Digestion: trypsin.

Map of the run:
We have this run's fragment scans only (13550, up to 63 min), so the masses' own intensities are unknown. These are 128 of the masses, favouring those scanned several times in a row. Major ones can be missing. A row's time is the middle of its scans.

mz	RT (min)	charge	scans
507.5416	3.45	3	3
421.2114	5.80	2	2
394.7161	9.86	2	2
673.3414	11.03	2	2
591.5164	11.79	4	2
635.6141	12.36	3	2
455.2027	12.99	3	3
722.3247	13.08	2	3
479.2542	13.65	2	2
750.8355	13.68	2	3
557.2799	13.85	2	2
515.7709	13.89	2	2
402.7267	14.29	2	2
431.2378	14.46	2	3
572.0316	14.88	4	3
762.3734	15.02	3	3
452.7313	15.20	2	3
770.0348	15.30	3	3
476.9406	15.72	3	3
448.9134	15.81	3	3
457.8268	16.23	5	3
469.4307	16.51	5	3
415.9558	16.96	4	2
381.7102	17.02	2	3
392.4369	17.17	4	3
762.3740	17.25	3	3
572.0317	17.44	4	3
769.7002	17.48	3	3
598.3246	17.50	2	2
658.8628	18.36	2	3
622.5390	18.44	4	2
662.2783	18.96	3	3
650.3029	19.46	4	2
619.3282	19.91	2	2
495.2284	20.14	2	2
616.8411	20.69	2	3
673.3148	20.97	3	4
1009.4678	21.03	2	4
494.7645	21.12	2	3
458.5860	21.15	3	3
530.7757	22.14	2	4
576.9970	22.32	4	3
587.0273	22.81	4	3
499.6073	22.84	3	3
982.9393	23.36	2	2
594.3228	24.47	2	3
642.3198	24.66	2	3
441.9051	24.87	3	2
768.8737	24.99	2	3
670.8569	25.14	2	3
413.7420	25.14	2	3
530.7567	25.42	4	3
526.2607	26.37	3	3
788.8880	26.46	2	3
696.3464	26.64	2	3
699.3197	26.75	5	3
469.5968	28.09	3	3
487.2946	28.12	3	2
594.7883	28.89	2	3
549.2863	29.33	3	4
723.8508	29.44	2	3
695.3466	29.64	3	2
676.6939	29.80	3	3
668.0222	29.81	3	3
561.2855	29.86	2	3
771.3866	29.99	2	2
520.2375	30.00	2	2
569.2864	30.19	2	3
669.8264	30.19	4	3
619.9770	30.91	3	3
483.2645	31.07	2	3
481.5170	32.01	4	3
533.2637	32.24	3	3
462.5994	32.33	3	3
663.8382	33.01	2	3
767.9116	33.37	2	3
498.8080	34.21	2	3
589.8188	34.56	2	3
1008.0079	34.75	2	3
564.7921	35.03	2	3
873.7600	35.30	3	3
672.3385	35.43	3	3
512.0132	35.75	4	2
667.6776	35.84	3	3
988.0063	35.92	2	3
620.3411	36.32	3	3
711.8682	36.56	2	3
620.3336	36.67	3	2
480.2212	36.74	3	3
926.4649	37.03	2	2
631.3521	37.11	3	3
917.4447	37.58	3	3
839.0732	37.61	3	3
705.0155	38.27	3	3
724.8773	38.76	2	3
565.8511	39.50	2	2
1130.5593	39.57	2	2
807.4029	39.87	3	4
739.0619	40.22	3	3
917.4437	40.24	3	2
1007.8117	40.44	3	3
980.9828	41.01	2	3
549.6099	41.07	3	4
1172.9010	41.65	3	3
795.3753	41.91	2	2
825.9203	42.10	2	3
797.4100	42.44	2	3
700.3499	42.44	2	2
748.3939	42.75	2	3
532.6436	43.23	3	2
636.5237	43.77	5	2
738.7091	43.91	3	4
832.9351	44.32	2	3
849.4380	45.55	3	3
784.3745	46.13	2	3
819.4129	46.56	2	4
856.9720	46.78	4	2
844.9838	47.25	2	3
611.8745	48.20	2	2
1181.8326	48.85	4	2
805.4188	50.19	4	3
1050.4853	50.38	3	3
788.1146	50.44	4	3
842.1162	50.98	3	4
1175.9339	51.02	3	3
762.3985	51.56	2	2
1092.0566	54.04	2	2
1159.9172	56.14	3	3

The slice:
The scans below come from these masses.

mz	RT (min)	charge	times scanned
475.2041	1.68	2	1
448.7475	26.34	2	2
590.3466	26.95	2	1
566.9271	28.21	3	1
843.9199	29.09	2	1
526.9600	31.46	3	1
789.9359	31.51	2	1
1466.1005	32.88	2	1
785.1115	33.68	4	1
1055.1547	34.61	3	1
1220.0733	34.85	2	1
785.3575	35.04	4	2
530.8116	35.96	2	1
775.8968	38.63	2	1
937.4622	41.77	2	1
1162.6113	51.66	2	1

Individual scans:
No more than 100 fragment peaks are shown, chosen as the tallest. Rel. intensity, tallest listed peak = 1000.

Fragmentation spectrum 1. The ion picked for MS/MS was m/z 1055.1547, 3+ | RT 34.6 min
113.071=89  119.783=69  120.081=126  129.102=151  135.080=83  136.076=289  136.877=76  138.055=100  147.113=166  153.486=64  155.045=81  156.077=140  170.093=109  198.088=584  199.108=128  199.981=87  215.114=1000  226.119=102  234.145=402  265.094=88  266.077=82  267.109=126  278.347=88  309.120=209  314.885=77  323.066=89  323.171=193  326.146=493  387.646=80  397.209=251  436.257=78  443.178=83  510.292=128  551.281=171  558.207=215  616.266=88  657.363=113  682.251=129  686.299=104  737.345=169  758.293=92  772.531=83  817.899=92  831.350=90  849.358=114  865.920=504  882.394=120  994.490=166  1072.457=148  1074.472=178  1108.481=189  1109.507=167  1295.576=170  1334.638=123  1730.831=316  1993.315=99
Likeliest peptide: (+26)-NGQPESEDKYGTTPPQLDADSSYFLYSK (weak)
Fragment annotation:
147.113 y1
234.145 y2
397.209 y3
199.108 y3^2+
510.292 y4
657.363 y5
994.490 y8
1109.507 y9
1295.576 y11
1730.831 y15
865.920 y15^2+
198.088 b2
326.146 b3
616.266 b11^2+
129.102 y1-H2O
309.120 b3-NH3
113.071 a1
170.093 a2
226.119 int(QP)
323.171 int(PPQ)
436.257 int(PPQL)
443.178 int(PESE)
551.281 int(PPQLD)
558.207 int(PESED)
686.299 int(PESEDK)
120.081 imm F
136.076 imm Y

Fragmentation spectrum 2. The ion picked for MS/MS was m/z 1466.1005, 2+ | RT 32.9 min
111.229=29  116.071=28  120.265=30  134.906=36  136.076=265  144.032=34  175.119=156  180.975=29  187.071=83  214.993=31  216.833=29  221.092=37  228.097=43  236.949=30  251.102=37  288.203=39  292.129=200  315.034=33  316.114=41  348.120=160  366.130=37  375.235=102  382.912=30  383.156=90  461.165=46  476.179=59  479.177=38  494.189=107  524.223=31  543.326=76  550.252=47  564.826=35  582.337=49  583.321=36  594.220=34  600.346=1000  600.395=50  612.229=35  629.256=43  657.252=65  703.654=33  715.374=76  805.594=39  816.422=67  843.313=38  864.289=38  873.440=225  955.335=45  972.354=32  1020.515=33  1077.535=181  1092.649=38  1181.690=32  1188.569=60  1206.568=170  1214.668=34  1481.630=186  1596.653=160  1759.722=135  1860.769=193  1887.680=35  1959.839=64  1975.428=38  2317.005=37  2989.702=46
Likeliest peptide: DSYQYGEEVTYDC(cam)DEGFGTDGPASIR (very strong)
Fragment annotation:
175.119 y1
288.203 y2
375.235 y3
543.326 y5
600.346 y6
715.374 y7
816.422 y8
873.440 y9
1020.515 y10
1077.535 y11
1206.568 y12
1481.630 y14
1596.653 y15
1759.722 y16
1860.769 y17
1959.839 y18
366.130 b3
494.189 b4
657.252 b5
843.313 b7
972.354 b8
582.337 y6-H2O
583.321 y6-NH3
1188.569 y12-H2O
348.120 b3-H2O
476.179 b4-H2O
955.335 b8-NH3
629.256 a5
187.071 int(GE)
221.092 int(YG)
251.102 int(SY)
292.129 int(YQ)
316.114 int(GEE)
479.177 int(YGEE)
136.076 imm Y

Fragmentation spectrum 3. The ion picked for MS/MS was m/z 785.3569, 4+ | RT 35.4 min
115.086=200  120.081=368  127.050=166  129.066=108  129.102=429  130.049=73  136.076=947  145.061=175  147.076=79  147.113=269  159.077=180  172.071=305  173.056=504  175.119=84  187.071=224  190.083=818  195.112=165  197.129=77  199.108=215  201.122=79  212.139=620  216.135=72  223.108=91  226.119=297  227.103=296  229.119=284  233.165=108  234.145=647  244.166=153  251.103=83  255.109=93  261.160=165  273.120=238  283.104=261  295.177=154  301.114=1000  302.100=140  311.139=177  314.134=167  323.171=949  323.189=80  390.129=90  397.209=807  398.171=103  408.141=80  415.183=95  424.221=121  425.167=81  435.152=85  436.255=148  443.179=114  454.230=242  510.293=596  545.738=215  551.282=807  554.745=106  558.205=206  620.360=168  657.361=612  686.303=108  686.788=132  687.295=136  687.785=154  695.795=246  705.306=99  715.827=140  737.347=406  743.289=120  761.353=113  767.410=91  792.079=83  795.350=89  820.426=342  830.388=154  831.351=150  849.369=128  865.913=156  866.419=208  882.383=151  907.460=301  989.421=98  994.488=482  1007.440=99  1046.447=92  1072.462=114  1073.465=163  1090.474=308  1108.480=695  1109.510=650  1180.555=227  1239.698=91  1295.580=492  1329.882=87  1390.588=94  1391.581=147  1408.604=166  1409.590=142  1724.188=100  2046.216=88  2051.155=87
Likeliest peptide: N(deam)GQPESEDKYGTTPPQLDADSSYFLYSK (strong)
Fragment annotation:
147.113 y1
234.145 y2
397.209 y3
199.108 y3^2+
510.293 y4
657.361 y5
820.426 y6
907.460 y7
454.230 y7^2+
994.488 y8
1109.510 y9
1180.555 y10
1295.580 y11
865.913 y15^2+
173.056 b2
301.114 b3
398.171 b4
743.289 b7
129.102 y1-H2O
216.135 y2-H2O
283.104 b3-H2O
1390.588 b13-H2O
695.795 b13-H2O^2+
145.061 a2
273.120 a3
159.077 int(GT)
187.071 int(DA)
195.112 int(PP)
201.122 int(LD-CO)
223.108 int(SY-CO)
226.119 int(QP)
227.103 int(PE)
229.119 int(LD)
233.165 int(FL-CO)
251.103 int(SY)
261.160 int(FL)
302.100 int(DAD)
311.139 int(YF)
314.134 int(PES)
323.171 int(PPQ)
415.183 int(LDAD)
424.221 int(YFL)
436.255 int(PPQL)
443.179 int(PESE)
551.282 int(PPQLD)
558.205 int(PESED)
686.303 int(PESEDK)
120.081 imm F
136.076 imm Y
866.419 y15^2+ 13C
1391.581 b13-H2O 13C

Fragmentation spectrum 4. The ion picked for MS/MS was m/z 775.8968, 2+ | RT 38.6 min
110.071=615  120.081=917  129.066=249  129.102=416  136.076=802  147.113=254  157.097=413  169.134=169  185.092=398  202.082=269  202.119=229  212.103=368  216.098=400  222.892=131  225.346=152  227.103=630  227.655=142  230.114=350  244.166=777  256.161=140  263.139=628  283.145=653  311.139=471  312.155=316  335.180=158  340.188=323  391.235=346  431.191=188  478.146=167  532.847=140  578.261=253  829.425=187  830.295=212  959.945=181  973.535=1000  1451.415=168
Likeliest peptide: (cam)-ATSNFPVDLSAFPK (strong)
Fragment annotation:
147.113 y1
244.166 y2
391.235 y3
973.535 y9
129.066 b1
230.114 b2
431.191 b4
578.261 b5
129.102 y1-H2O
212.103 b2-H2O
202.119 a2
312.155 int(PVD)
120.081 imm F

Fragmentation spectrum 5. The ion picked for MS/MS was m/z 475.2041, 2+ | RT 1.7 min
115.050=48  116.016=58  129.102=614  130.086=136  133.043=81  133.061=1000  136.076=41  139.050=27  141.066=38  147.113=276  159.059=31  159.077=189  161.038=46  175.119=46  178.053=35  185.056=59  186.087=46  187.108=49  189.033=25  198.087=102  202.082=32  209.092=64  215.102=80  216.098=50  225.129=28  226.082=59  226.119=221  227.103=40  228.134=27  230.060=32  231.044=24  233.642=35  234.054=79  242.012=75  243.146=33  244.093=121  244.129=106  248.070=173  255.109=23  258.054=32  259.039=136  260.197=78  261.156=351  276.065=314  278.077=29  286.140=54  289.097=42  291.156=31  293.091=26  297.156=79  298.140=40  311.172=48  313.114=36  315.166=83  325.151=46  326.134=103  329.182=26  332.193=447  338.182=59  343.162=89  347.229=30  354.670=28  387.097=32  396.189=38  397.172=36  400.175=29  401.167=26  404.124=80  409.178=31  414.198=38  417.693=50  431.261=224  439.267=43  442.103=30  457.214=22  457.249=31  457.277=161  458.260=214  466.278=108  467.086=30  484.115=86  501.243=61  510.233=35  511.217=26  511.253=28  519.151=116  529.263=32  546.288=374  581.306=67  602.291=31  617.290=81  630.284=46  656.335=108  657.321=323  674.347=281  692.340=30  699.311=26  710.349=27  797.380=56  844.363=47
Likeliest peptide: DC(cam)QDVANK (very strong)
Fragment annotation:
147.113 y1
261.156 y2
332.193 y3
431.261 y4
546.288 y5
674.347 y6
417.693 y7^2+
276.065 b2
404.124 b3
519.151 b4
129.102 y1-H2O
130.086 y1-NH3
243.146 y2-H2O
244.129 y2-NH3
315.166 y3-NH3
529.263 y5-NH3
656.335 y6-H2O
657.321 y6-NH3
409.178 y7-NH3^2+
258.054 b2-H2O
387.097 b3-NH3
248.070 a2
286.140 int(DVA)
343.162 int(QDV)
414.198 int(QDVA)
133.043 imm C(cam)

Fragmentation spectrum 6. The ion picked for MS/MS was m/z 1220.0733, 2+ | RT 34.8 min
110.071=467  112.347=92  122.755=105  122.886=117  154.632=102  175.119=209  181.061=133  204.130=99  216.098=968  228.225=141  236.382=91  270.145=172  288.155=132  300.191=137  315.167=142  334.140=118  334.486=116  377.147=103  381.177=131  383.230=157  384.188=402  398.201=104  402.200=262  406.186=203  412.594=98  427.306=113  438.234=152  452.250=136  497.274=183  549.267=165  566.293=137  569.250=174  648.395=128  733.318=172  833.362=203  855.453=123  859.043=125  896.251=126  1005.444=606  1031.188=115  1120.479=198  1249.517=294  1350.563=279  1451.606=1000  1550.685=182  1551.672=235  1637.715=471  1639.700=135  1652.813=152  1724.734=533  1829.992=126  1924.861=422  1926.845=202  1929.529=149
Likeliest peptide: SQVSLSLSSVTTEDTATYYC(cam)AR (very strong)
Fragment annotation:
175.119 y1
406.186 y3
569.250 y4
833.362 y6
1005.444 y8
1120.479 y9
1249.517 y10
1350.563 y11
1451.606 y12
1550.685 y13
1637.715 y14
1724.734 y15
1924.861 y17
216.098 b2
315.167 b3
402.200 b4
384.188 b4-H2O
497.274 b5-H2O
270.145 int(SLS-H2O)
288.155 int(SLS)
300.191 int(VSL)

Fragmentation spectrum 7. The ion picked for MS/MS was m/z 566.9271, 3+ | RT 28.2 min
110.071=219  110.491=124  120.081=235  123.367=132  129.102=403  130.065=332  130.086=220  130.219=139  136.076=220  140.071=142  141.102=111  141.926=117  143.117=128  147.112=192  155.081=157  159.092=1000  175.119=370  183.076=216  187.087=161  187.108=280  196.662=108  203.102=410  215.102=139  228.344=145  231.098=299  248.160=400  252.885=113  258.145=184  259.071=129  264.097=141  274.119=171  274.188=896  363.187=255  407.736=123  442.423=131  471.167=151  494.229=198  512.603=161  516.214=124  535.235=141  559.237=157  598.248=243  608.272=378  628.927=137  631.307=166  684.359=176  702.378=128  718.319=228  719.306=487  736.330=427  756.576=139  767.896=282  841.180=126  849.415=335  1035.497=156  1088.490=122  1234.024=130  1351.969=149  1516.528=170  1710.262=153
Likeliest peptide: TESSTASWIQNMDTK (very strong)
Fragment annotation:
147.112 y1
248.160 y2
363.187 y3
494.229 y4
608.272 y5
736.330 y6
849.415 y7
1035.497 y8
231.098 b2
129.102 y1-H2O
130.086 y1-NH3
718.319 y6-H2O
719.306 y6-NH3
559.237 b6-H2O
203.102 a2
159.092 imm W

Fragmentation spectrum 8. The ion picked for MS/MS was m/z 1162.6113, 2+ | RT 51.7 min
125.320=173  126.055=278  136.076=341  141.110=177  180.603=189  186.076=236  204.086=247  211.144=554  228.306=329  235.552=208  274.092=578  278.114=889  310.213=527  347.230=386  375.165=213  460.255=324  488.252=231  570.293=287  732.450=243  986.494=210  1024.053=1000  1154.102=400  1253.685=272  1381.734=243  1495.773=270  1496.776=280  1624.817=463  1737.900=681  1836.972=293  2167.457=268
Likeliest peptide: YNPLVLENELNAAVSLSGASLK plus a sodium ion in place of a proton (+21.982 Da), site not determined (weak)
Fragment annotation:
347.230 y3
1381.734 y14
1495.773 y15
1624.817 y16
1737.900 y17
1836.972 y18
1024.053 y20^2+
278.114 b2
375.165 b3
488.252 b4
570.293 b5-NH3
460.255 a4
1154.102 precursor-NH3^2+
211.144 int(PL)
310.213 int(PLV)
136.076 imm Y
1496.776 y15 13C

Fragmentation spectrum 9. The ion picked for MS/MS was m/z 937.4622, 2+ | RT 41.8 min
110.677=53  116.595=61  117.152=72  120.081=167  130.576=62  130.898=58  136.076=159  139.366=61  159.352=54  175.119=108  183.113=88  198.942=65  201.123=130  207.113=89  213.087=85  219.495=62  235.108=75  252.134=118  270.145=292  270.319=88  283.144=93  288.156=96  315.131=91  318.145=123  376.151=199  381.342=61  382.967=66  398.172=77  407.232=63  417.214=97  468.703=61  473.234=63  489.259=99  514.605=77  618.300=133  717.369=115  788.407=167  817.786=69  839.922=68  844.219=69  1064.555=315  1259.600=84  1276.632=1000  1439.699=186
Likeliest peptide: VTSFYPDYIAVEWQR (very strong)
Fragment annotation:
175.119 y1
489.259 y3
618.300 y4
717.369 y5
788.407 y6
1064.555 y8
1276.632 y10
1439.699 y11
201.123 b2
288.156 b3
1259.600 y10-NH3
183.113 b2-H2O
270.145 b3-H2O
417.214 b4-H2O
207.113 int(SF-CO)
213.087 int(PD)
235.108 int(SF)
376.151 int(YPD)
398.172 int(SFY)
120.081 imm F
136.076 imm Y

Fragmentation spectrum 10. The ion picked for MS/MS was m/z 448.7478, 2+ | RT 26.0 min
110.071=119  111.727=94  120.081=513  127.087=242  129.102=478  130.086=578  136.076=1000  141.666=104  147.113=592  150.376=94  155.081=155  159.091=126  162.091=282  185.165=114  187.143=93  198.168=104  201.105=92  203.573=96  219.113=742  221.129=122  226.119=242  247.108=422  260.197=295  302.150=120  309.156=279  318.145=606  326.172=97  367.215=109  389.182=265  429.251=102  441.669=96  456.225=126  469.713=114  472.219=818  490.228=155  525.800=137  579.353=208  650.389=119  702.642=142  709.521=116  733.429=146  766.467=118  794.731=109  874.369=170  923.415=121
Likeliest peptide: no reliable match

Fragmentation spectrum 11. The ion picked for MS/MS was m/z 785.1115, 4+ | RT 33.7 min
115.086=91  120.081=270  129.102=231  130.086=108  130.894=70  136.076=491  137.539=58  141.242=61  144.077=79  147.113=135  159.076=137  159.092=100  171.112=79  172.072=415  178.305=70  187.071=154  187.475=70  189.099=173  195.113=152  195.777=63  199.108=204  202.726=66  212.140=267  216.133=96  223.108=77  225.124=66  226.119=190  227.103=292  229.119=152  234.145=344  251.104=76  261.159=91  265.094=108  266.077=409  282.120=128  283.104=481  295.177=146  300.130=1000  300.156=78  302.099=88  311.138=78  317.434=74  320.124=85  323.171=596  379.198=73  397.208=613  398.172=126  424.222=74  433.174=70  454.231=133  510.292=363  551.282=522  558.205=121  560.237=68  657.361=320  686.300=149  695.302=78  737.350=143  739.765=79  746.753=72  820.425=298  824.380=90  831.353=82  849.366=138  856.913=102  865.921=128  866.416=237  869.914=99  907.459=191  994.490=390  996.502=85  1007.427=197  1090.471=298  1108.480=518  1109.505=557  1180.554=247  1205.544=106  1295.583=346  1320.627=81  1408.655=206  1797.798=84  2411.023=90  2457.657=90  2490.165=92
Compared with scan 3, this peptide measures about 0.98 Da lighter. Recurring here: that scan's y6, y7, y7^2+, y8, y9, y10, y11 and y15^2+. Moved by the same mass: that scan's b2 to 172.072, b3 to 300.130.
Likeliest peptide: NGQPESEDKYGTTPPQLDADSSYFLYSK (very strong)
Fragment annotation:
147.113 y1
234.145 y2
397.208 y3
199.108 y3^2+
510.292 y4
657.361 y5
820.425 y6
907.459 y7
454.231 y7^2+
994.490 y8
1109.505 y9
1180.554 y10
1295.583 y11
1408.655 y12
865.921 y15^2+
172.072 b2
300.130 b3
129.102 y1-H2O
130.086 y1-NH3
216.133 y2-H2O
379.198 y3-H2O
856.913 y15-H2O^2+
282.120 b3-H2O
283.104 b3-NH3
695.302 b13-H2O^2+
144.077 a2
159.076 int(GT)
187.071 int(DA)
195.113 int(PP)
223.108 int(SY-CO)
226.119 int(QP)
227.103 int(PE)
229.119 int(LD)
251.104 int(SY)
261.159 int(FL)
300.156 int(TTP)
302.099 int(DAD)
311.138 int(YF)
323.171 int(PPQ)
398.172 int(SYF)
424.222 int(YFL)
551.282 int(PPQLD)
558.205 int(PESED)
686.300 int(PESEDK)
120.081 imm F
136.076 imm Y
866.416 y15^2+ 13C

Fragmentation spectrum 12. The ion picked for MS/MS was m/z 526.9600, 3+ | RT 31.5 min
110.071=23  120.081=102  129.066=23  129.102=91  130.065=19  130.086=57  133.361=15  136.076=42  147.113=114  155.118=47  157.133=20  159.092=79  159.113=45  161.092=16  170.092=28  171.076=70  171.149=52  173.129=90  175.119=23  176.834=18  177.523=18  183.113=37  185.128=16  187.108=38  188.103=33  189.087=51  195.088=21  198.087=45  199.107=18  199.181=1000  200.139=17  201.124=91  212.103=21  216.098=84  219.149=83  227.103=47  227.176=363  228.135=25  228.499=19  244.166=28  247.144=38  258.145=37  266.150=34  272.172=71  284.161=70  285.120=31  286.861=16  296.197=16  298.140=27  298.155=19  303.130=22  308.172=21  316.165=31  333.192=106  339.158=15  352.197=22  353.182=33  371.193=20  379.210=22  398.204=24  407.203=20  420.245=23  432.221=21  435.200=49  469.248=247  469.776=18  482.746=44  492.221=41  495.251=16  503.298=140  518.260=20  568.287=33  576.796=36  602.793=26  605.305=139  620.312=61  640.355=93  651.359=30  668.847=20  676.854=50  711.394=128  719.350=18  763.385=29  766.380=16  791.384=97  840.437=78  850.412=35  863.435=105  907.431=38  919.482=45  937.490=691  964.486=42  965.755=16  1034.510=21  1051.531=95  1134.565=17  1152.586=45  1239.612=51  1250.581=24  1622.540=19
Likeliest peptide: LILSTNPEAHGLWK (very strong)
Fragment annotation:
147.113 y1
333.192 y2
503.298 y4
640.355 y5
711.394 y6
840.437 y7
937.490 y8
469.248 y8^2+
1051.531 y9
1152.586 y10
576.796 y10^2+
1239.612 y11
620.312 y11^2+
676.854 y12^2+
227.176 b2
129.102 y1-H2O
130.086 y1-NH3
316.165 y2-NH3
919.482 y8-H2O
1034.510 y9-NH3
1134.565 y10-H2O
199.181 a2
161.092 int(ST-CO)
171.076 int(ST-H2O)
173.129 int(LS-CO)
183.113 int(LS-H2O)
188.103 int(TN-CO)
189.087 int(ST)
195.088 int(HG)
198.087 int(TN-H2O)
199.107 int(PE-CO)
201.124 int(LS)
212.103 int(NP)
216.098 int(TN)
227.103 int(PE)
285.120 int(STN-H2O)
298.140 int(PEA)
303.130 int(STN)
308.172 int(HGL)
379.210 int(AHGL)
435.200 int(PEAH)
492.221 int(PEAHG)
605.305 int(PEAHGL)
110.071 imm H
159.092 imm W
Probable co-eluting peptide: VFSVAITPDHLEPR (3+, m/z 527.62): y1 175.119, b2 247.144, y2 272.172, y5 651.359, y6 766.380, y7 863.435, y8 964.486

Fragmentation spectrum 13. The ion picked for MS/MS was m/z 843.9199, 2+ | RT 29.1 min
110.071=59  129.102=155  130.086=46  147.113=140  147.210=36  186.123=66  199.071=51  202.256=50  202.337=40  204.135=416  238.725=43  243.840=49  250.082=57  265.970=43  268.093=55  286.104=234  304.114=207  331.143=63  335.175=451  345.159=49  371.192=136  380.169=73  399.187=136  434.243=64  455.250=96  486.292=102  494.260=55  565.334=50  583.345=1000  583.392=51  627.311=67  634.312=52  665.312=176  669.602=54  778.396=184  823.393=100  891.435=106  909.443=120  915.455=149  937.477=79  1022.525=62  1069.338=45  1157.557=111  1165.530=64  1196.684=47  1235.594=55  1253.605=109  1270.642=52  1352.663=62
Likeliest peptide: ESSLLNQHIC(cam)AVMGK (very strong)
Fragment annotation:
147.113 y1
204.135 y2
335.175 y3
434.243 y4
665.312 y6
778.396 y7
915.455 y8
1157.557 y10
1270.642 y11
304.114 b3
909.443 b8
1022.525 b9
1253.605 b11
1352.663 b12
129.102 y1-H2O
130.086 y1-NH3
186.123 y2-H2O
199.071 b2-H2O
286.104 b3-H2O
399.187 b4-H2O
891.435 b8-H2O
1165.530 b10-NH3
1235.594 b11-H2O
331.143 int(C(cam)AV)
345.159 int(IC(cam)A)
380.169 int(NQH)
110.071 imm H

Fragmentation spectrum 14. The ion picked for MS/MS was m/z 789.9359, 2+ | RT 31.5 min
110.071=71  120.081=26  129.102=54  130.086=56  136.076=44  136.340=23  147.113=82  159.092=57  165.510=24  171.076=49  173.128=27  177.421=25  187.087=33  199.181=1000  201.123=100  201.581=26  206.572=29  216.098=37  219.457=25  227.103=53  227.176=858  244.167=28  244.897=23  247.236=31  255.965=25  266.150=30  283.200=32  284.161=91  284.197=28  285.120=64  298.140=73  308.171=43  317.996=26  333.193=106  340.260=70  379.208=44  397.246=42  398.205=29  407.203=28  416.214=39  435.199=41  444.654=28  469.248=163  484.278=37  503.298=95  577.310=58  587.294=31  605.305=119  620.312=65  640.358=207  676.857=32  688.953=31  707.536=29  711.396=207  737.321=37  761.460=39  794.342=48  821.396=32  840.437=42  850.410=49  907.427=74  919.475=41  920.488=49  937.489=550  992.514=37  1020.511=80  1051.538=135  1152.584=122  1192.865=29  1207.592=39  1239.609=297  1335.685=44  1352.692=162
The same neutral mass as scan 12, at another charge and at about the same time. Shared peaks include scan 12's y7, y8, y8^2+, y9, y10, y11, y11^2+ and y12^2+.
Likeliest peptide: LILSTNPEAHGLWK (very strong)
Fragment annotation:
147.113 y1
333.193 y2
503.298 y4
640.358 y5
711.396 y6
840.437 y7
937.489 y8
469.248 y8^2+
1051.538 y9
1152.584 y10
1239.609 y11
620.312 y11^2+
1352.692 y12
676.857 y12^2+
227.176 b2
340.260 b3
129.102 y1-H2O
130.086 y1-NH3
919.475 y8-H2O
1335.685 y12-NH3
199.181 a2
173.128 int(LS-CO)
201.123 int(LS)
216.098 int(TN)
227.103 int(PE)
298.140 int(PEA)
308.171 int(HGL)
379.208 int(AHGL)
416.214 int(LSTN)
435.199 int(PEAH)
605.305 int(PEAHGL)
110.071 imm H
159.092 imm W

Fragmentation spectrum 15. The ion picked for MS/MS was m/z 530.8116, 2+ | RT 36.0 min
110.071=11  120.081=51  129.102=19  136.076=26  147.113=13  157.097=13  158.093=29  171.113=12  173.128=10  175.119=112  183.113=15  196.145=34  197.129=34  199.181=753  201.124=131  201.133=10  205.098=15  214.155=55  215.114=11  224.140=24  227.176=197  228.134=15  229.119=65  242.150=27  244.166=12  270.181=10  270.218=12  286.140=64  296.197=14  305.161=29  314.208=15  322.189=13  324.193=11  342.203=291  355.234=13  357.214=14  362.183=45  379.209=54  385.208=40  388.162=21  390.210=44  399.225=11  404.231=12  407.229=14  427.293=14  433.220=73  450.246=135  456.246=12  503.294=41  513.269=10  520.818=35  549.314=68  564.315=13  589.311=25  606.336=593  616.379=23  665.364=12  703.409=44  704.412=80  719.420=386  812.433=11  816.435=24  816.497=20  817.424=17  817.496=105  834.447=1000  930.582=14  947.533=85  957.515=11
Likeliest peptide: LIDIGVAGFR (very strong)
Fragment annotation:
175.119 y1
322.189 y2
379.209 y3
450.246 y4
549.314 y5
606.336 y6
719.420 y7
834.447 y8
947.533 y9
227.176 b2
342.203 b3
158.093 y1-NH3
305.161 y2-NH3
362.183 y3-NH3
433.220 y4-NH3
589.311 y6-NH3
816.435 y8-H2O
817.424 y8-NH3
324.193 b3-H2O
199.181 a2
314.208 a3
129.102 int(GV-CO)
157.097 int(GV)
171.113 int(IG)
201.124 int(ID-CO)
205.098 int(GF)
228.134 int(GVA)
229.119 int(ID)
270.181 int(IGV)
286.140 int(DIG)
385.208 int(DIGV)
399.225 int(IDIG)
120.081 imm F
Probable co-eluting peptide: QLLSLLSAGR (2+, m/z 529.32): b2 242.150, b3 355.234, y4 390.210, y5 503.294, y6 616.379, y7 703.409, y8 816.497

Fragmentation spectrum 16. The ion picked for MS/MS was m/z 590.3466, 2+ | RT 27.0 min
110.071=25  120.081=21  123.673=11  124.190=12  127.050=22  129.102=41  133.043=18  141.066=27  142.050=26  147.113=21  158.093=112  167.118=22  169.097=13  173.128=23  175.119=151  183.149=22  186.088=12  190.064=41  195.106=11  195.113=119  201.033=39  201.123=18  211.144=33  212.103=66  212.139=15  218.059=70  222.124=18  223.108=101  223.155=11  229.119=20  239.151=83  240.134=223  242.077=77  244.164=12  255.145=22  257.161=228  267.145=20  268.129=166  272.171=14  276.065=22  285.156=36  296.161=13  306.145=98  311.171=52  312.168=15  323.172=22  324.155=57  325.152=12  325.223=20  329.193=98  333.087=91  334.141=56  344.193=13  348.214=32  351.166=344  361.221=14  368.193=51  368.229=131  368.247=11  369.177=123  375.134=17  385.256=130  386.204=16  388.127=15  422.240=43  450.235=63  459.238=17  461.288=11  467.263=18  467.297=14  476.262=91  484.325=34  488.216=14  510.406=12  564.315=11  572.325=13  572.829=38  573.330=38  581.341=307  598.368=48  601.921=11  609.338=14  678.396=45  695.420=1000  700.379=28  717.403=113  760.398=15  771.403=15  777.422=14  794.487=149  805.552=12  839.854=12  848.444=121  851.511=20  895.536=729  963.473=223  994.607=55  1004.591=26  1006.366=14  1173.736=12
Likeliest peptide: (cam)-QVTVPNVPIR (strong)
Fragment annotation:
175.119 y1
385.256 y3
484.325 y4
598.368 y5
695.420 y6
348.214 y6^2+
794.487 y7
895.536 y8
994.607 y9
186.088 b1
285.156 b2
386.204 b3
368.229 y3-NH3
467.297 y4-NH3
678.396 y6-NH3
267.145 b2-H2O
268.129 b2-NH3
368.193 b3-H2O
369.177 b3-NH3
467.263 b4-H2O
564.315 b5-H2O
777.422 b7-H2O
158.093 a1
257.161 a2
581.341 precursor-H2O^2+
173.128 int(VT-CO)
183.149 int(PI-CO)
201.123 int(VT)
211.144 int(PI)
212.103 int(PN)
311.171 int(VPN)

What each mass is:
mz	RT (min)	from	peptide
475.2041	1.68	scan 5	DC(cam)QDVANK
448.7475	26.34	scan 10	no label
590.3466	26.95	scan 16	(cam)-QVTVPNVPIR
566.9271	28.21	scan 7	TESSTASWIQNMDTK
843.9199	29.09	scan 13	ESSLLNQHIC(cam)AVMGK
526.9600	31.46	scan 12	LILSTNPEAHGLWK
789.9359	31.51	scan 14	LILSTNPEAHGLWK
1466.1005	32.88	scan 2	DSYQYGEEVTYDC(cam)DEGFGTDGPASIR
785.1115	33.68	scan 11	NGQPESEDKYGTTPPQLDADSSYFLYSK
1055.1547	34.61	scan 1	(+26)-NGQPESEDKYGTTPPQLDADSSYFLYSK (only a guess)
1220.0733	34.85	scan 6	SQVSLSLSSVTTEDTATYYC(cam)AR
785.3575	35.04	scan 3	N(deam)GQPESEDKYGTTPPQLDADSSYFLYSK
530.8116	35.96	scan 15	LIDIGVAGFR
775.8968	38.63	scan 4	(cam)-ATSNFPVDLSAFPK
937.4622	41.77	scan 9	VTSFYPDYIAVEWQR
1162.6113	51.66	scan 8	YNPLVLENELNAAVSLSGASLK and a sodium ion in place of a proton (+21.982 Da), position not fixed by the fragments (only a guess)